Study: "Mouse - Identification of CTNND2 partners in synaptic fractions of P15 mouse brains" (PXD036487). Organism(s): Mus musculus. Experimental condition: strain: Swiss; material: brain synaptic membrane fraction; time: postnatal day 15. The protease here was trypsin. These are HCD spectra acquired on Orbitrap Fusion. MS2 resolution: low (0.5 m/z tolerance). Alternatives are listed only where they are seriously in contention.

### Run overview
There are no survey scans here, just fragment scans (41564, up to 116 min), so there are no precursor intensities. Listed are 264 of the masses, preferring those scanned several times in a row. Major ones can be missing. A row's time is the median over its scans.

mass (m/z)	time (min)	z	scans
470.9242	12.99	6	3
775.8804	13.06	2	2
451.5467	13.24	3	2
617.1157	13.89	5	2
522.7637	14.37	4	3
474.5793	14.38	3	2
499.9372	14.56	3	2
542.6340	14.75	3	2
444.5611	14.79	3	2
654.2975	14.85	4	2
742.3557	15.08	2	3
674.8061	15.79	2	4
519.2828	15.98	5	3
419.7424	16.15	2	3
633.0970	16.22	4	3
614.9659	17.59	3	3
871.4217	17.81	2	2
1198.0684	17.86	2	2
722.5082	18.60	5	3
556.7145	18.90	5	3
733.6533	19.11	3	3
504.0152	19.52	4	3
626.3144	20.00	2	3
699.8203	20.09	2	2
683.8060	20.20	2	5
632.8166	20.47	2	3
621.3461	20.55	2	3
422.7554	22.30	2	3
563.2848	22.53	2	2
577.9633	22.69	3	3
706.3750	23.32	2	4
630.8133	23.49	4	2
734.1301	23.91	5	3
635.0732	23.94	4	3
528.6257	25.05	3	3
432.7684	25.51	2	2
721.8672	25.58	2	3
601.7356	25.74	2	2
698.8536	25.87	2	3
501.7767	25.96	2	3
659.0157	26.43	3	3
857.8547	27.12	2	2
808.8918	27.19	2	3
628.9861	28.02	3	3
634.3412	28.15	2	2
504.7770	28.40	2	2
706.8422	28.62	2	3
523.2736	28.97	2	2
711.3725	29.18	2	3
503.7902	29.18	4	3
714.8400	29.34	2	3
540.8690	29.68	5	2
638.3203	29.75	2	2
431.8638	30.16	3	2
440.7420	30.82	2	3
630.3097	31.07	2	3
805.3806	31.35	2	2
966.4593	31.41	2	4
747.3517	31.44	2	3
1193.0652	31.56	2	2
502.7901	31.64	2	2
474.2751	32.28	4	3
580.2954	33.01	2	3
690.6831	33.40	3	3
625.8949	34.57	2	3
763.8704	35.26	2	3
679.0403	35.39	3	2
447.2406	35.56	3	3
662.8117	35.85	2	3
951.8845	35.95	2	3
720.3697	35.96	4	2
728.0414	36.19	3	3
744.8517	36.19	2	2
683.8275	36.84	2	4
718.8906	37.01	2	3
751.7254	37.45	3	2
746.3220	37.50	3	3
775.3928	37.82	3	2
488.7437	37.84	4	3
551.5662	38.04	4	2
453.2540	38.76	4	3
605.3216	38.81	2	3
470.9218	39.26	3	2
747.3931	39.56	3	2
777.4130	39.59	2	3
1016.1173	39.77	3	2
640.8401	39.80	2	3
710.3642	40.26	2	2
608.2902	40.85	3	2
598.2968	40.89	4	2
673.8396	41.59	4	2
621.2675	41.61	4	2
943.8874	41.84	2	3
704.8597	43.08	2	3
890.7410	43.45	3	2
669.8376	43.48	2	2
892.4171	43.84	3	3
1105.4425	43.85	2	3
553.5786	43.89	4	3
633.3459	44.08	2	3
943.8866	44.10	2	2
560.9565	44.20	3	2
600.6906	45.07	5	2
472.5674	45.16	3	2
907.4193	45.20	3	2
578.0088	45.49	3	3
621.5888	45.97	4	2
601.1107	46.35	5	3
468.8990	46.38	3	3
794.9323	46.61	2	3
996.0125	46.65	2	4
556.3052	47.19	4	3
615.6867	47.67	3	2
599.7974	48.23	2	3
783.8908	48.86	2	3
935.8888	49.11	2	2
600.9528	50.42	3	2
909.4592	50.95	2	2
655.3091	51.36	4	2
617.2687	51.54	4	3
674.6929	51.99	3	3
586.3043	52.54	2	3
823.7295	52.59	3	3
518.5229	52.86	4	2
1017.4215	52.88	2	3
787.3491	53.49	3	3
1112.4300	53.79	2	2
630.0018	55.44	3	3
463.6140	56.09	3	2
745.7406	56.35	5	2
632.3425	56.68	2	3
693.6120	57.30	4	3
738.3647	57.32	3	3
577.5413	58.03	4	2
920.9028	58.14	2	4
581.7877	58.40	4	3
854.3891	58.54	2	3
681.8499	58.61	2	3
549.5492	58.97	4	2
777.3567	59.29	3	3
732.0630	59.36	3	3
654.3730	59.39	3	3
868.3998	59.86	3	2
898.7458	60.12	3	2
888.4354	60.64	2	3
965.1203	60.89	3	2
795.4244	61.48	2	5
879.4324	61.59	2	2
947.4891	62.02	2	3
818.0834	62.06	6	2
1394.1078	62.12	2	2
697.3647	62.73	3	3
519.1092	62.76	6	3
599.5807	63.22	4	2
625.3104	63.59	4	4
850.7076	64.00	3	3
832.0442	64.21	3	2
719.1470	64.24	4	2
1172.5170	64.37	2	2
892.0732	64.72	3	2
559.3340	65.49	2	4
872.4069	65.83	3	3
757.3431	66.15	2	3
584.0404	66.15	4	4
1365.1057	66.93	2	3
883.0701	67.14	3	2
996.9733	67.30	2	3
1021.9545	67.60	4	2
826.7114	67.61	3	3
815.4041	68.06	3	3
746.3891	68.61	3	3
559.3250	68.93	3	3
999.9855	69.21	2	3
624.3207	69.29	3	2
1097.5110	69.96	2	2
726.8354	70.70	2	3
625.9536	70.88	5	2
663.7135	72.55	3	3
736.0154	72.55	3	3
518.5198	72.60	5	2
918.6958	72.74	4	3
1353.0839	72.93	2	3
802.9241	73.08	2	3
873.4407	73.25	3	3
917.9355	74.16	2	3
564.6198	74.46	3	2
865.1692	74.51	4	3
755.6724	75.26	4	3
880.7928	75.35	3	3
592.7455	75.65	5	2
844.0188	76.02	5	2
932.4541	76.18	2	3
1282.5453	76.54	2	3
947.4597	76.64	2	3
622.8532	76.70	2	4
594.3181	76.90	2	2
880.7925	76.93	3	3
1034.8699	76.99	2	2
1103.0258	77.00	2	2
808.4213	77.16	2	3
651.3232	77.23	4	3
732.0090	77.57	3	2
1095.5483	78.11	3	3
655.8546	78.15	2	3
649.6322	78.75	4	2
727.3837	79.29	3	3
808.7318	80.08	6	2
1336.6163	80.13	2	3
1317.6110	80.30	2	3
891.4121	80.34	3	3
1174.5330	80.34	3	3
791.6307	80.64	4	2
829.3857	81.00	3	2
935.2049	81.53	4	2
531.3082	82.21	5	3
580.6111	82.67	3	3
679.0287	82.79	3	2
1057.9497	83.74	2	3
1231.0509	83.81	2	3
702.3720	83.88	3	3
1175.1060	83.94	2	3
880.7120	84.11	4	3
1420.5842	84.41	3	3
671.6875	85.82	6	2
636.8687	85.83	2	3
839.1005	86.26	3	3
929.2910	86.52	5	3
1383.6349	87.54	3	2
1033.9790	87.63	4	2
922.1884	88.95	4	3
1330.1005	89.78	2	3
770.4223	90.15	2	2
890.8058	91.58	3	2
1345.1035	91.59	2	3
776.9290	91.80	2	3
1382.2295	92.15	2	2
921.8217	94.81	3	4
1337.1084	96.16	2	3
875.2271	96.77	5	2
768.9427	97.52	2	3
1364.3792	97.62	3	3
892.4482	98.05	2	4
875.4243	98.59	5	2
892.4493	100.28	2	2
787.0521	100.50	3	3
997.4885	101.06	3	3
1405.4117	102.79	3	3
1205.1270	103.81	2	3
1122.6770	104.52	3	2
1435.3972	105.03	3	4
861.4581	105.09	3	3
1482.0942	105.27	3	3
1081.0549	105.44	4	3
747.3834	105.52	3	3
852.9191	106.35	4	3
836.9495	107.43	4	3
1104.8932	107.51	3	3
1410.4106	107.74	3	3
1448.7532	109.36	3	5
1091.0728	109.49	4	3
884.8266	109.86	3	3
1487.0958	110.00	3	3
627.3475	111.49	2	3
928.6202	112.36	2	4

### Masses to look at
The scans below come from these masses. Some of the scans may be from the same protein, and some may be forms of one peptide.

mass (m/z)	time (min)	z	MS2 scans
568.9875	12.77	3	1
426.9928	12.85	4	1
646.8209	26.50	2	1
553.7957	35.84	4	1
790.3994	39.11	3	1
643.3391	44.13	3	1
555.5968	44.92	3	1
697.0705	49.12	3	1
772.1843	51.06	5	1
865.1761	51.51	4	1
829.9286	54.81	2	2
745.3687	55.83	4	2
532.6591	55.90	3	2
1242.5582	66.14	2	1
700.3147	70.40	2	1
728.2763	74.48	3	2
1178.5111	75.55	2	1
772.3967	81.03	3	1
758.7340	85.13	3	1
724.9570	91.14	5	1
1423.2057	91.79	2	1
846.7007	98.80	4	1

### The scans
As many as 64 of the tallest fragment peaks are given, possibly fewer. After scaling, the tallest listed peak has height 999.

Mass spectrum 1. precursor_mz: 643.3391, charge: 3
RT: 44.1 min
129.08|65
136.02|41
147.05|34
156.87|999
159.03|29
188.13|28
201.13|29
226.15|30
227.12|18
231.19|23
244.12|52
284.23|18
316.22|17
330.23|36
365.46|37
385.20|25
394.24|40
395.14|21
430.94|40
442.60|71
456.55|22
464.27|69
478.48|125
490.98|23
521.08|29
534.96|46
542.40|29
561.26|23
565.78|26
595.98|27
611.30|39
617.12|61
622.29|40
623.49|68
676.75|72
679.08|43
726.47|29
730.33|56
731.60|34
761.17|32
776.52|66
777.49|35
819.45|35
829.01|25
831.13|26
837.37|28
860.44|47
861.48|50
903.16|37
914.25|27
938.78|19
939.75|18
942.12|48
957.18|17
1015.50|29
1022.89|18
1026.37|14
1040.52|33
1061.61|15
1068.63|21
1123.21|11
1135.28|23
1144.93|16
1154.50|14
Annotation:
ion	m/z
y1+ +K	147.05
y2+ +P	244.12
y8+	860.44
b6+	730.33
b10+	1068.63
b10++	534.96
y2-H2O+	226.15
imm(Y)	136.02
Possible identities:
1. RYSDHAGPAIPSVVAYPK, 0.99

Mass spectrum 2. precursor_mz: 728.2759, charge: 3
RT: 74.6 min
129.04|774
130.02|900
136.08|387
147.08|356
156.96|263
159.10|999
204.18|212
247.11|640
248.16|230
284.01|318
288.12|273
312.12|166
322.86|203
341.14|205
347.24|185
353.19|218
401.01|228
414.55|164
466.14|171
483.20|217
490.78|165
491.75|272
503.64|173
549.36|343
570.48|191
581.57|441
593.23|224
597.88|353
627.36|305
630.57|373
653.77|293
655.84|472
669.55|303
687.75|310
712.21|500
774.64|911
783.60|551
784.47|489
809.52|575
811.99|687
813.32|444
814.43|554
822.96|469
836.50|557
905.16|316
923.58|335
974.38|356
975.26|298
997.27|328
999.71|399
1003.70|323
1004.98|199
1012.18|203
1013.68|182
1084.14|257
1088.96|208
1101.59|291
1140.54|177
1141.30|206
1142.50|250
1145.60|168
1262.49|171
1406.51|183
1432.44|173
Annotation: no assignments
Possible identities: unassigned

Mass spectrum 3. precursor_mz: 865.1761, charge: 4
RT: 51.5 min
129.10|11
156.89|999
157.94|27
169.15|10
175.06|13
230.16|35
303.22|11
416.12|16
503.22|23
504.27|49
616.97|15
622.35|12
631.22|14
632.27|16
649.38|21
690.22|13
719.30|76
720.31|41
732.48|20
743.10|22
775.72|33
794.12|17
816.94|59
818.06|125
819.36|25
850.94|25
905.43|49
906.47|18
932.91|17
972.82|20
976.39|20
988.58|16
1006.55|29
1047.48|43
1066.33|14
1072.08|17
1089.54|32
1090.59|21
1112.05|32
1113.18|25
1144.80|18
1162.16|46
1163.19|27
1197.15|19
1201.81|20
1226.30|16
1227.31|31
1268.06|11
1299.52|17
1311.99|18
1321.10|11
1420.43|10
Annotation:
ion	m/z
y4+	503.22
y6+ +SE	719.30
y8+ +SV	905.43
y9+ +T	1006.55
b2+ +TQ	230.16
b13++	743.10
b21++	1162.16
y1-H2O+	156.89
b22+++ or y7+	818.06
y6+ isotope	720.31
y8+ isotope	906.47
Possible identities:
1. TQPLHRVLQKPSVFGSDSDDDETSVSESLQR, 0.99

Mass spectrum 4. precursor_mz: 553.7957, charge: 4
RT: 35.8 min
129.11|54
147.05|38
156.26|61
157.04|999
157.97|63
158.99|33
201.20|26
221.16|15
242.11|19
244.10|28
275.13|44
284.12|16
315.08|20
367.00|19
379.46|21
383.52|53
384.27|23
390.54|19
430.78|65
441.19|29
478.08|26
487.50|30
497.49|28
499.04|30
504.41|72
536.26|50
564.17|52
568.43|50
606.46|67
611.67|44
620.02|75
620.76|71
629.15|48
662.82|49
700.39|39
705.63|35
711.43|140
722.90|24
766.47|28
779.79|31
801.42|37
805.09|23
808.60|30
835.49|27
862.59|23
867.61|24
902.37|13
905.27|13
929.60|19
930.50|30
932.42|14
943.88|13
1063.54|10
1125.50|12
Annotation:
ion	m/z
y1+ +K	147.05
y2+ +P	244.10
y8++	430.78
y16++	805.09
b3+ +QRR	441.19
b9++	536.26
y1-H2O+	129.11
Possible identities:
1. QRRYSDHAGPAIPSVVAYPK, 0.90

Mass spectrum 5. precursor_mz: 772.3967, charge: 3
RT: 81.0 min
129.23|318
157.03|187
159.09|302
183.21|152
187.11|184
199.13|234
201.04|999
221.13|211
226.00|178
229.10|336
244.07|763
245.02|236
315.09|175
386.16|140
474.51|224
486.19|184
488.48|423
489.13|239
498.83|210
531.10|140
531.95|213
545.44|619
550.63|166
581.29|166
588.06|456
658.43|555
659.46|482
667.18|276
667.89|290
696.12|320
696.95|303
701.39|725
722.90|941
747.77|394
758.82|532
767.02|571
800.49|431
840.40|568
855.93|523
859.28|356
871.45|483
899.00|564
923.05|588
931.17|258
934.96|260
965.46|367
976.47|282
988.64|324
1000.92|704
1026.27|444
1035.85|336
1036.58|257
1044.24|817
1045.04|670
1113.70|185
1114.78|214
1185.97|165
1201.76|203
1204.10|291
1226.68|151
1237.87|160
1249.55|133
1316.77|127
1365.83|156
Annotation:
ion	m/z
y2+ +PK	244.07
y3+ +A	315.09
y4+ +A	386.16
y7+ +GEE	701.39
y8+ +V	800.49
y9+ +A	871.45
y12+ +LNQ	1226.68
y19++	1044.24
b2+ +DL	229.10
b4++ +SG	187.11
b8+	976.47
b9++ +L	545.44
b11+ +LN	1316.77
b12++ +Q	722.90
b13++ +A	758.82
b17++	965.46
b19++ +AA	1036.58
a2+	201.04
b18++ or y18++	1000.92
Possible identities:
1. DLSGFYRHLLNQAVGEEAAPK, 0.99

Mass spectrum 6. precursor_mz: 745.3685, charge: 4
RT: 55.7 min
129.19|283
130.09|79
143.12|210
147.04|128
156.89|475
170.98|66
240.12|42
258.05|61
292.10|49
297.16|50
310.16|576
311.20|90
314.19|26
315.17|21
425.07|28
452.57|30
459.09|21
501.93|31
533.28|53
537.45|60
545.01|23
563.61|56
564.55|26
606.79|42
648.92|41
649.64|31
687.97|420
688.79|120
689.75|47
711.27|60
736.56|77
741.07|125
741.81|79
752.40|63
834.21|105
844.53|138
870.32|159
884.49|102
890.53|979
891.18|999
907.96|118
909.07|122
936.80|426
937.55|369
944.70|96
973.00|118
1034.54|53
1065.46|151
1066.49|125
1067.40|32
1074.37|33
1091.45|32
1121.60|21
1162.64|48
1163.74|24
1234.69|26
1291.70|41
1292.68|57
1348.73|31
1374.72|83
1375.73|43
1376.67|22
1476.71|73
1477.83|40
Annotation:
ion	m/z
y1+ +K	147.04
y2+ +Y	310.16
y13+	1374.72
y13++	687.97
y16++ +GQK	844.53
y17++ +E	909.07
y24+++	870.32
y25+++ +L	907.96
y26+++ +S	936.80
b2+ +GL	170.98
b3+ +S	258.05
b9+	1034.54
b10+ +G	1091.45
b11+ +A	1162.64
b12+ +E	1291.70
b13+ +G	1348.73
b14+ +Q	1476.71
b26+++	890.53
y1-H2O+	129.19
b3-H2O+	240.12
a2+	143.12
y18++ or b18-H2O++	944.70
y19++ or b19-H2O++	973.00
p-H2O++++	741.07
b11+ isotope	1163.74
y13+ isotope	1375.73
b14+ isotope	1477.83
Possible identities:
1. GLSLSRFSWGAEGQKPGFGYGGRASDYK, 0.99

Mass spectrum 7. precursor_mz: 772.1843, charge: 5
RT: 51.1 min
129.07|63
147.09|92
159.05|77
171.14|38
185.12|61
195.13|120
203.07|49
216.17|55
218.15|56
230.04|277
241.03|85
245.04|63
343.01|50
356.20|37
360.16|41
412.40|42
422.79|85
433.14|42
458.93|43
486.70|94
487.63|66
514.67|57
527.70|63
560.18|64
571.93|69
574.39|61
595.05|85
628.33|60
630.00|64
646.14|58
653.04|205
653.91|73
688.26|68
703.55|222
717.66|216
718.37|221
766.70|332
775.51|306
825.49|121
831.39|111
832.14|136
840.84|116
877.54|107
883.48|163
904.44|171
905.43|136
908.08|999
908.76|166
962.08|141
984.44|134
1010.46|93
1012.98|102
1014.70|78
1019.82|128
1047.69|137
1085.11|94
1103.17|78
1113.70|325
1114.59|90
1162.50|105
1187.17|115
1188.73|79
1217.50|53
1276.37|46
Annotation:
ion	m/z
y1+ +K	147.09
y2+ +A	218.15
y5+ +REA	574.39
y12++	653.04
y13++ +T	703.55
y15++ +DE	825.49
y18++ +SDD	984.44
y20++ +SD	1085.11
y21++ +G	1113.70
y22++ +F	1187.17
b2+ +TQ	230.04
b21++	1162.50
b21+++	775.51
y1-H2O+	129.07
Possible identities:
1. TQPLHRVLQKPSVFGSDSDDDETSVSESLQREAAK, 0.99

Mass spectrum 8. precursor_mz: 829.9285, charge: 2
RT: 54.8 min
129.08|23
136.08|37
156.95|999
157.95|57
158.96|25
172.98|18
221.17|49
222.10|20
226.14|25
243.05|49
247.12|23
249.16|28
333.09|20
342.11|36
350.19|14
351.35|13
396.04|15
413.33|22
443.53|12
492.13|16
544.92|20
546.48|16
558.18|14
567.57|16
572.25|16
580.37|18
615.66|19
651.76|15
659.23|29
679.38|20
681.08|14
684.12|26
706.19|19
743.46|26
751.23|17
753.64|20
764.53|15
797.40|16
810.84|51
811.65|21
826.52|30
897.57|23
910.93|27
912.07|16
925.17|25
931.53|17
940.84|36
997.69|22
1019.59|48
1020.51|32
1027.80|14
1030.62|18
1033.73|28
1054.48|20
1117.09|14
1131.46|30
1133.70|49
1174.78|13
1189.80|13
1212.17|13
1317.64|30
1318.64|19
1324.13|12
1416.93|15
Annotation:
ion	m/z
y9+	1019.59
y12+ +ALN	1317.64
y12++	659.23
b2+ +NQ	243.05
b3+ +V	342.11
b4+ +A	413.33
y1-H2O+	129.08
b2-NH3+	226.14
y9+ isotope	1020.51
y12+ isotope	1318.64
Possible identities:
1. NQVALNPQNTVFDAK, 0.75
2. other, 0.25

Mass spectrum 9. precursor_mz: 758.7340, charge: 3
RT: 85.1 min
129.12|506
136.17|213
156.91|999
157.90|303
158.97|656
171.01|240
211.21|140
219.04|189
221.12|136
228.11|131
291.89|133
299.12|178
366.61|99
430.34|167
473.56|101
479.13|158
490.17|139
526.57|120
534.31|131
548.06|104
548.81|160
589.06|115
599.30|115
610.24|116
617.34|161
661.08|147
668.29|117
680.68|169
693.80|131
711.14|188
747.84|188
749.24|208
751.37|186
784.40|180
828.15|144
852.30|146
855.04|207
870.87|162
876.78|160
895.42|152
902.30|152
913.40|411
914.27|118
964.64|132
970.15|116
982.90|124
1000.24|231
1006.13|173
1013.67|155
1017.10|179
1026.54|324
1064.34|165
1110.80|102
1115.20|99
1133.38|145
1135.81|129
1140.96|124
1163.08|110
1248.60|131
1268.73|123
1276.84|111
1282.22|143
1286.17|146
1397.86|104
Annotation:
ion	m/z
y5+	534.31
y7+ +SY	784.40
y8+ +E	913.40
y9+ +L	1026.54
y11+ +EI	1268.73
y14+++ +PYL	548.06
y17++ +DFE	1017.10
b10+	1248.60
b14++	870.87
y1-H2O+	129.12
y8-H2O+	895.42
imm(Y)	136.17
y8+ isotope	914.27
Possible identities:
1. LKDFEPYLEILESYSTKAK, 0.99

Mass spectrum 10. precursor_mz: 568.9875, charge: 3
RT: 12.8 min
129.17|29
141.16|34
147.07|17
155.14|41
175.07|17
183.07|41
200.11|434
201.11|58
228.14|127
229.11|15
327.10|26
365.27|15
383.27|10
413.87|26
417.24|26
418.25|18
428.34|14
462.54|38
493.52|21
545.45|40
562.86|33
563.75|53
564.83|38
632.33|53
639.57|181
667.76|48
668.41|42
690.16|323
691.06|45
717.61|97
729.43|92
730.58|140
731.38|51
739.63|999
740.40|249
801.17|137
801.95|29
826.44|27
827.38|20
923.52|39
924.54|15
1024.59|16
Annotation:
ion	m/z
y4+	417.24
y5+ +Q	545.45
y6+ +S	632.33
y7+ +P	729.43
y8+ +P	826.44
y8++	413.87
y9+ +P	923.52
y9++	462.54
y10+ +T	1024.59
y12++ +PR	639.57
y13++ +T	690.16
y14++ +V	739.63
b2+ +NI	228.14
b3+ +V	327.10
b4+ +T	428.34
y14-H2O++	730.58
a2+	200.11
y9+ isotope	924.54
Possible identities:
1. NIVTPRTPPPSQGKGR, 0.99

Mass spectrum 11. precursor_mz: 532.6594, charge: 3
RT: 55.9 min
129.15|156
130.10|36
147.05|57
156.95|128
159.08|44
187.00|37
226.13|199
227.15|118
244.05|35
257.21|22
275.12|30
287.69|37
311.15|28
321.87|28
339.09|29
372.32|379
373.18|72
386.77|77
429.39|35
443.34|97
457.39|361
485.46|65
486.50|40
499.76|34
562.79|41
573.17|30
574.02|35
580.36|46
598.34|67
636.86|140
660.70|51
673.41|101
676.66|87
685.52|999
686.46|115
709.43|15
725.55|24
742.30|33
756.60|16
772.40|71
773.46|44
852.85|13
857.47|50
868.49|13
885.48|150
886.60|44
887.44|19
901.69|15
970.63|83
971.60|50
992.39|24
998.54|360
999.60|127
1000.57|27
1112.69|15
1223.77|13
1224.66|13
Annotation:
ion	m/z
y1+ +K	147.05
y2+ +K	275.12
y3+ +P	372.32
y4+ +L	485.46
y5+ +I	598.34
y11++	636.86
y12++ +P	685.52
y12+++	457.39
b8+	885.48
b8++	443.34
b9+ +L	998.54
b9++	499.76
b11+ +IL	1224.66
b13++ +PK	725.55
y1-H2O+	129.15
y2-H2O+	257.21
y5-H2O+	580.36
y3+ isotope	373.18
b8+ isotope	886.60
b9+ isotope	999.60
Possible identities:
1. [Acetyl]-AIPGRQYGLILPKK, 0.99

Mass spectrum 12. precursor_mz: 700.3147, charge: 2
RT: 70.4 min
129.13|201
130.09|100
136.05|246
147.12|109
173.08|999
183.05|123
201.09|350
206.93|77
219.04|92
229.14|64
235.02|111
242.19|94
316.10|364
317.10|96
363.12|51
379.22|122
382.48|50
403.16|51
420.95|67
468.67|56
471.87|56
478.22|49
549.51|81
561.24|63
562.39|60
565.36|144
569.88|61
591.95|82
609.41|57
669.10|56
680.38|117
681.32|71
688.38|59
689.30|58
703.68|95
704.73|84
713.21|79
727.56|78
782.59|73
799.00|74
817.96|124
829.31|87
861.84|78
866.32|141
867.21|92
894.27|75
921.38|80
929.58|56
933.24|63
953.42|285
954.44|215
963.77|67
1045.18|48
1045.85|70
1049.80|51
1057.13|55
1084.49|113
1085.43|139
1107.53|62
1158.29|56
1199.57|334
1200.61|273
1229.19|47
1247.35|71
Annotation:
ion	m/z
y1+ +K	147.12
y3+ +TM	379.22
y4+ +V	478.22
y5+ +S	565.36
y6+ +D	680.38
y7+ +W	866.32
y8+ +S	953.42
y9+ +M	1084.49
y10+ +D	1199.57
b2+ +SI	201.09
b3+ +D	316.10
y1-H2O+	129.13
b2-H2O+	183.05
a2+	173.08
a8+	894.27
y7+ isotope	867.21
y8+ isotope	954.44
y10+ isotope	1200.61
Possible identities:
1. SIDMSWDSVTMK, 0.99

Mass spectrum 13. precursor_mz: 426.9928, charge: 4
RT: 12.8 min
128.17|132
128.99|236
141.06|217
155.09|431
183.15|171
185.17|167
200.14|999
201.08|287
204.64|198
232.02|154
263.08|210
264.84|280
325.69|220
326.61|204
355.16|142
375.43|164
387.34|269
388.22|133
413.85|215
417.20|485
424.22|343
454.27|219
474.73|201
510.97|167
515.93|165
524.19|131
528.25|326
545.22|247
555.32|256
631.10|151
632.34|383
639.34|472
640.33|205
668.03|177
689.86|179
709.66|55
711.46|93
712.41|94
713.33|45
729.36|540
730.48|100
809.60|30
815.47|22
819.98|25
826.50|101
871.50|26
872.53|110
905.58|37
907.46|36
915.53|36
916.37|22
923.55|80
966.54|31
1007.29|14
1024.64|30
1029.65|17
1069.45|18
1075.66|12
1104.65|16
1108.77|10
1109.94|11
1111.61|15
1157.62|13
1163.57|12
The same neutral mass as scan 10, in a different charge state and at about the same time. Shared peaks include scan 10's y6+, y7+, y8+, y8++, y9+, y10+, y12++ and y13++.
Annotation:
ion	m/z
y2+ +GR	232.02
y4+ +GK	417.20
y5+ +Q	545.22
y6+ +S	632.34
y7+ +P	729.36
y8+ +P	826.50
y8++	413.85
y9+ +P	923.55
y10+ +T	1024.64
y12++ +PR	639.34
y13++ +T	689.86
b15+++	510.97
y7-NH3+	712.41
y9-H2O+	905.58
a2+	200.14
b10-H2O++ or y5-NH3+	528.25
y7-NH3+ isotope	713.33
y7+ isotope	730.48
Possible identities:
1. NIVTPRTPPPSQGKGR, 0.99

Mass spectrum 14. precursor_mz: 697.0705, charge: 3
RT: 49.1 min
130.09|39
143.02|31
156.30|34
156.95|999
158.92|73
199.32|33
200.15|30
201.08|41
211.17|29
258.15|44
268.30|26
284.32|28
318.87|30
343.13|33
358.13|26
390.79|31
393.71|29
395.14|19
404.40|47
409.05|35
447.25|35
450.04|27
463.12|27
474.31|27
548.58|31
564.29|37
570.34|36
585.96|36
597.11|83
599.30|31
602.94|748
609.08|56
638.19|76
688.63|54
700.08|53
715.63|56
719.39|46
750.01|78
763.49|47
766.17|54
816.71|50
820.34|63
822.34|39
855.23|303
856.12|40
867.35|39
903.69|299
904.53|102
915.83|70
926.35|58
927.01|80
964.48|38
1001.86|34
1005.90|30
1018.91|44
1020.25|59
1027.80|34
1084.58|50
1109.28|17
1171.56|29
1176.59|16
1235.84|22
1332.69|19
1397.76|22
Annotation:
ion	m/z
y4+	474.31
y6+ +LQ	715.63
y10+	1171.56
y12+ +PE	1397.76
y13++ +T	750.01
y15++ +PL	855.23
y16++ +P	903.69
y16+++	602.94
b3+ +LGL	284.32
y1-NH3+	130.09
y2-NH3+	258.15
y16-H2O+++ or y16-NH3+++	597.11
Possible identities:
1. LGLPPLTPEQQEALQKAKK, 0.99

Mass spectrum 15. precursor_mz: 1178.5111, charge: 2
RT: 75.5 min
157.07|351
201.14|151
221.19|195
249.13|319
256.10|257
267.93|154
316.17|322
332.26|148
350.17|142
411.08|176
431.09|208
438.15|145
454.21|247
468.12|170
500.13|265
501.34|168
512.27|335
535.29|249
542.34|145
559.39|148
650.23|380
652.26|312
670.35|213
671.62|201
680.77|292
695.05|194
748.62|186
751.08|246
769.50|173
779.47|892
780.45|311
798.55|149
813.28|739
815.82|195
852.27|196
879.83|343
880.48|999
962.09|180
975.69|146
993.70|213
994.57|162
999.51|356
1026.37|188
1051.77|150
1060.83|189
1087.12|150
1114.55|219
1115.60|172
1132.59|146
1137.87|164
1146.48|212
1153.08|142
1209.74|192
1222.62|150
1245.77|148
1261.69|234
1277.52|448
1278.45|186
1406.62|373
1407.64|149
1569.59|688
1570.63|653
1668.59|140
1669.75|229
Annotation:
ion	m/z
y4+	535.29
y5+ +D	650.23
y6+ +Y	813.28
y8+ +SV	999.51
y9+ +D	1114.55
y10+ +Y	1277.52
y11+ +E	1406.62
y12+ +Y	1569.59
y13+ +V	1668.59
b3+ +ALA	256.10
b5+ +ED	500.13
b7-H2O+	670.35
b8-H2O+	769.50
a2+	157.07
a6+	559.39
y9+ isotope	1115.60
y10+ isotope	1278.45
y11+ isotope	1407.64
y12+ isotope	1570.63
Possible identities:
1. ALAEDSTVYEYDSVYDEMQK, 0.99

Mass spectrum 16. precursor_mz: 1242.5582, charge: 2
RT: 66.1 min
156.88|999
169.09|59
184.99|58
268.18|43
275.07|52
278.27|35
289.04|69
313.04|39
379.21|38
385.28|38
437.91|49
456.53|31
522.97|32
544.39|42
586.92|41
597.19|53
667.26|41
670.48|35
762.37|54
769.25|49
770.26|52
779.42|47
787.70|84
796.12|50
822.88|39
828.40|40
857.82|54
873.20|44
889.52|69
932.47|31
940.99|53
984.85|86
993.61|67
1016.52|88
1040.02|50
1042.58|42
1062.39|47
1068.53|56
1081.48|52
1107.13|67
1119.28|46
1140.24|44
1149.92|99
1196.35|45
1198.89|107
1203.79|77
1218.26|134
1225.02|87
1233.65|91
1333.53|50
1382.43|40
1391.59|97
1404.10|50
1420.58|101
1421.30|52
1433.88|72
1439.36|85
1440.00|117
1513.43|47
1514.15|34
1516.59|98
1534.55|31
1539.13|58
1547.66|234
Annotation:
ion	m/z
y2+ +KK	275.07
y12+	1534.55
b2+ +AL	184.99
b8+	787.70
y12-H2O+	1516.59
b7-H2O+	670.48
b8-H2O+	769.25
b9-H2O+	932.47
a2+	156.88
p-H2O++	1233.65
Possible identities:
1. ALAEDSTVYEYDSVYDEMQKK, 0.90

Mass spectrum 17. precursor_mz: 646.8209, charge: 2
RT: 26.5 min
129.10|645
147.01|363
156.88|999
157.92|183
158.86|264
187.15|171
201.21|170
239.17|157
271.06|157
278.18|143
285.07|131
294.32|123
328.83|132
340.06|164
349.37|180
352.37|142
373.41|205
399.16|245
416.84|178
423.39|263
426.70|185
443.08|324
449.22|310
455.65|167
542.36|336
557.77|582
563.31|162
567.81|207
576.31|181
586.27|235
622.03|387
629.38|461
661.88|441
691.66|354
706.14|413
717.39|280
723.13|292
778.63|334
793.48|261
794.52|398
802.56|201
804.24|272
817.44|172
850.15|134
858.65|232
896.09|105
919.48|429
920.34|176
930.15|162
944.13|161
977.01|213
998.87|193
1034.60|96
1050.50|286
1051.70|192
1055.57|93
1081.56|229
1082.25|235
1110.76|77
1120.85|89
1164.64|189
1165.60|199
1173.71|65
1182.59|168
Annotation:
ion	m/z
y1+ +K	147.01
y2+ +M	278.18
y3+ +A	349.37
y5+ +VQ	576.31
y6+ +D	691.66
y8+ +EV	919.48
y9+ +M	1050.50
y10+ +N	1164.64
b6+	717.39
y1-H2O+	129.10
y8+ isotope	920.34
y9+ isotope	1051.70
Possible identities:
1. KNMEVDVQAMK, 0.90

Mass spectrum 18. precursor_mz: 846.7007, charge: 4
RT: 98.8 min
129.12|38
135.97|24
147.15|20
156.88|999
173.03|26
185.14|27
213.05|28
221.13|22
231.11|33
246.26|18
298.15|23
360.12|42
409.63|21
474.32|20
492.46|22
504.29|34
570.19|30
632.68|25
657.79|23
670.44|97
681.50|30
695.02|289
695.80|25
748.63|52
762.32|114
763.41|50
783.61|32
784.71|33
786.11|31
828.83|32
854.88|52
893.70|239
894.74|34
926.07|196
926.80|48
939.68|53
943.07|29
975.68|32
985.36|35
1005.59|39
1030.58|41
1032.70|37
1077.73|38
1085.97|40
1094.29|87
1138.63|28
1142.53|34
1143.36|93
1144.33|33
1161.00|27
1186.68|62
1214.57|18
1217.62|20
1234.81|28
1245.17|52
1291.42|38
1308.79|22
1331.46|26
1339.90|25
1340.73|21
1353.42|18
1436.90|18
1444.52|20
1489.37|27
Annotation:
ion	m/z
y1+ +K	147.15
y4+ +PLF	504.29
y15++	854.88
y20++	1094.29
y21++ +P	1143.36
y21+++	762.32
y22++ +S	1186.68
y25+++ +PPL	893.70
b28++	1489.37
y1-H2O+	129.12
b2-H2O+	231.11
a2+	221.13
y26+++ or b18-H2O++	926.07
imm(Y)	135.97
Possible identities:
1. FTFPDPPPLSPPVLGLHGVTFGYEGQ[Deamidated]KPLFK, 0.60
2. FTFPDPPPLSPPVLGLHGVTFGYEGQKPLFK selected as M+1, 0.35
Deamidation and a 13C precursor both add about 1 Da.

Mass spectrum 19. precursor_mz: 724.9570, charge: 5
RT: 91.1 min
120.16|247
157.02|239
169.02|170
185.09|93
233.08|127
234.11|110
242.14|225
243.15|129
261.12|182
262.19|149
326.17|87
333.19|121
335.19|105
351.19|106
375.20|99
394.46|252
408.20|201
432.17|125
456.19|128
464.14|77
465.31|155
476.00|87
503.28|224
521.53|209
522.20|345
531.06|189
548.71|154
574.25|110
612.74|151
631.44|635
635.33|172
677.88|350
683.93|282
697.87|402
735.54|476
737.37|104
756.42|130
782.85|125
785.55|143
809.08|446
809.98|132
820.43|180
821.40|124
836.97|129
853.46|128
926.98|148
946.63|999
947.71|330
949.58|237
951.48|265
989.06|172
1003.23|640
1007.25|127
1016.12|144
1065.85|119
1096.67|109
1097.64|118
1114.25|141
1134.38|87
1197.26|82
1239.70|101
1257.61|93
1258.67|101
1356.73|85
Annotation:
ion	m/z
y3+ +REK	432.17
y6+ +QFL	820.43
y7+ +E	949.58
y8+ +F	1096.67
y8++	548.71
y12++	735.54
y13++ +F	809.08
y16++ +DGI	951.48
y17++ +E	1016.12
y18++ +V	1065.85
y19++ +P	1114.25
b3+ +STW	375.20
b4+ +R	531.06
b6++ +FH	408.20
b8++ +LD	522.20
b10+ +LT	1257.61
b11++ +H	697.87
b16++	946.63
b16+++	631.44
b17++ +I	1003.23
b19++ +FD	1134.38
b19+++	756.42
b20+++ +S	785.55
y17+++ or y11++	677.88
imm(F)	120.16
Possible identities:
1. STWRFHLDLTHPVEDGIFDSGNFEQFLREK, 0.99

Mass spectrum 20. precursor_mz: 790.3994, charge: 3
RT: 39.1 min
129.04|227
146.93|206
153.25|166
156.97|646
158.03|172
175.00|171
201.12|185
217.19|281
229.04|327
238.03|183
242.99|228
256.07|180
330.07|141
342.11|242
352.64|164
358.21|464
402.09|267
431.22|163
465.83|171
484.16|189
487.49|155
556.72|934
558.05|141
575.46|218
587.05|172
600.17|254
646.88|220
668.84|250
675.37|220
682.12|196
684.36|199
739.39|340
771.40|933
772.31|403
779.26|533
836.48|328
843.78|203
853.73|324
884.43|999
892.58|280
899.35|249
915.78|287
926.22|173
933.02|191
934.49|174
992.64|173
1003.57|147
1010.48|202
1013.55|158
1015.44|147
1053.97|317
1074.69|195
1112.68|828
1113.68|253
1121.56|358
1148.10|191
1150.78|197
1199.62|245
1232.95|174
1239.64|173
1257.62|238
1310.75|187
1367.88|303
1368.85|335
Annotation:
ion	m/z
y3+ +PNK	358.21
y8+	771.40
y9+ +L	884.43
y10+ +M	1015.44
y11++ +P	556.72
y12+ +S	1199.62
y14+ +PA	1367.88
y14++	684.36
y20++	926.22
b2+ +SS	175.00
b15+	1257.62
y1-H2O+	129.04
y14-H2O++	675.37
b5-H2O+	402.09
b15-H2O+	1239.64
y8+ isotope	772.31
Possible identities:
1. SSSSAVGGKGIAPASPMLGNAGNPNK, 0.90

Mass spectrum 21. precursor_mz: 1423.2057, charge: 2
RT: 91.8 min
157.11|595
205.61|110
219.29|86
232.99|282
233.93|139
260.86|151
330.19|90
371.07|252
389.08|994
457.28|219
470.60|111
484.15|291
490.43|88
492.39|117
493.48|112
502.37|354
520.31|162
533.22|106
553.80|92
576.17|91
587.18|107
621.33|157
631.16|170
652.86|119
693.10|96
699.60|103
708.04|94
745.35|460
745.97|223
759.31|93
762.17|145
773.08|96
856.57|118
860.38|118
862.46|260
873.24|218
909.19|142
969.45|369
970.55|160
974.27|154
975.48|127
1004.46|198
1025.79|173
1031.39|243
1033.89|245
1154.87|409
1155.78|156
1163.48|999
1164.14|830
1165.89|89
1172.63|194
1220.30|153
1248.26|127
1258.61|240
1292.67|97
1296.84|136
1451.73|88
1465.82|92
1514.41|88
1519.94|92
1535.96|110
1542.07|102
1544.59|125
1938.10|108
Annotation:
ion	m/z
y2+ +SI	219.29
y5+ +RGT	533.22
y7+ +PD	745.35
y8+ +D	860.38
y9+ +N	974.27
y10+ +G	1031.39
y12+ +NL	1258.61
y19+	1938.10
y19++	969.45
y20++ +Q	1033.89
y22++ +PY	1163.48
y23++ +I	1220.30
b2+ +TM	232.99
b5+ +SSI	520.31
y22-H2O++	1154.87
b4-H2O+	389.08
b5-H2O+	502.37
b7-H2O+	762.17
Possible identities:
1. TMSSIPYQPTPTLGLNLGNDPDRGTSI, 0.99

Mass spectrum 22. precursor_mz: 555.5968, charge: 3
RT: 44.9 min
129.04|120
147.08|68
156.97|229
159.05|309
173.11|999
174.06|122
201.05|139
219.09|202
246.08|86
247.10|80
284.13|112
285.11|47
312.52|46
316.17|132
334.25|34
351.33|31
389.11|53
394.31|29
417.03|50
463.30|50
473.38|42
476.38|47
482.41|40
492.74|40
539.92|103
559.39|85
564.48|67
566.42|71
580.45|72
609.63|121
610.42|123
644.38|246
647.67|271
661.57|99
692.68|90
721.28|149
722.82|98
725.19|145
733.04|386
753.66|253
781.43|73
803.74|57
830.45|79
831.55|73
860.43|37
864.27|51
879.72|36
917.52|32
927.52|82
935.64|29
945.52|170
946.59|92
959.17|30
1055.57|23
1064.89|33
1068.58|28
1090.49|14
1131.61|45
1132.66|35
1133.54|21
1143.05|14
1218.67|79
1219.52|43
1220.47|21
Against scan 12, the neutral mass is about 265.15 Da heavier. Shared peaks include scan 12's b2+, b3+ and y1+. Moved by the same mass: that scan's y3+ to 644.38 (y5+ here), y5+ to 830.45 (y7+ here), y6+ to 945.52 (y8+ here), y7+ to 1131.61 (y9+ here), y8+ to 1218.67 (y10+ here).
Annotation:
ion	m/z
y1+ +K	147.08
y2+ +H	284.13
y5+ +TMK	644.38
y7+ +SV	830.45
y8+ +D	945.52
y8++	473.38
y9+ +W	1131.61
y9++	566.42
y10+ +S	1218.67
y10++	609.63
y12++ +DM	733.04
b2+ +SI	201.05
b3+ +D	316.17
y1-H2O+	129.04
y3-H2O+	394.31
y8-H2O+	927.52
a2+	173.11
imm(W)	159.05
y8+ isotope	946.59
y9+ isotope	1132.66
y10+ isotope	1219.52
Possible identities:
1. SIDMSWDSVTMKHK, 0.99

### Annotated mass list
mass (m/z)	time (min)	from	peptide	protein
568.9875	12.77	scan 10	NIVTPRTPPPSQGKGR	Mbp
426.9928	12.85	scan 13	NIVTPRTPPPSQGKGR	Mbp
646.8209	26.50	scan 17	KNMEVDVQAMK	Sgpl1
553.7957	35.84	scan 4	QRRYSDHAGPAIPSVVAYPK	Mark3
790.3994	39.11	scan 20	SSSSAVGGKGIAPASPMLGNAGNPNK	Mark3
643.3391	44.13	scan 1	RYSDHAGPAIPSVVAYPK	Mark3
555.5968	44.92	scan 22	SIDMSWDSVTMKHK	Puf60
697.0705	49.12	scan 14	LGLPPLTPEQQEALQKAKK	Puf60
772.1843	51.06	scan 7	TQPLHRVLQKPSVFGSDSDDDETSVSESLQREAAK	Nsrp1
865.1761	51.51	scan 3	TQPLHRVLQKPSVFGSDSDDDETSVSESLQR	Nsrp1
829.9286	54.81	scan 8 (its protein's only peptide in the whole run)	NQVALNPQNTVFDAK (uncertain)	Hspa1a (or a close relative), if the peptide is right (rests on one peptide)
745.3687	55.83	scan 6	GLSLSRFSWGAEGQKPGFGYGGRASDYK	Mbp (or a close relative)
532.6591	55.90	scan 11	[Acetyl]-AIPGRQYGLILPKK	Nsrp1
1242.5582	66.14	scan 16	ALAEDSTVYEYDSVYDEMQKK	Nsrp1
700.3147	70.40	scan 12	SIDMSWDSVTMK	Puf60
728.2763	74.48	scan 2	unassigned	-
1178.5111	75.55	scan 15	ALAEDSTVYEYDSVYDEMQK	Nsrp1
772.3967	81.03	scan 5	DLSGFYRHLLNQAVGEEAAPK	Nsrp1
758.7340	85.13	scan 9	LKDFEPYLEILESYSTKAK	Sgpl1
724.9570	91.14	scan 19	STWRFHLDLTHPVEDGIFDSGNFEQFLREK	Rpl22l1
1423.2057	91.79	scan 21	TMSSIPYQPTPTLGLNLGNDPDRGTSI	Grid2
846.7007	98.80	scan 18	FTFPDPPPLSPPVLGLHGVTFGYEGQ[Deamidated]KPLFK (uncertain)	Abcf1

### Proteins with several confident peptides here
- Scans 1, 4 and 20: 3 peptides of MAP/microtubule affinity-regulating kinase 3 (Mark3, Q03141). These scans cover residues 415-434 and 455-480 of its 753 residues.
- Scans 3, 5, 7, 11, 15 and 16: 6 peptides of Nuclear speckle splicing regulatory protein 1 (Nsrp1, Q5NCR9). These scans cover residues 2-50, 64-84 and 178-198 of its 542 residues.
- Scans 6, 10 and 13: 2 peptides of Isoform 4 of Myelin basic protein (Mbp, P04370-4). These scans cover residues 116-159 of its 195 residues. 1 of the peptides could also come from a close relative.
- Scans 9 and 17: 2 peptides of Sphingosine-1-phosphate lyase 1 (Sgpl1, Q8R0X7). These scans cover residues 9-27 and 263-273 of its 568 residues.
- Scans 12, 14 and 22: 3 peptides of Poly(U)-binding-splicing factor PUF60 (Puf60, Q3UEB3). These scans cover residues 59-77 and 162-175 of its 564 residues.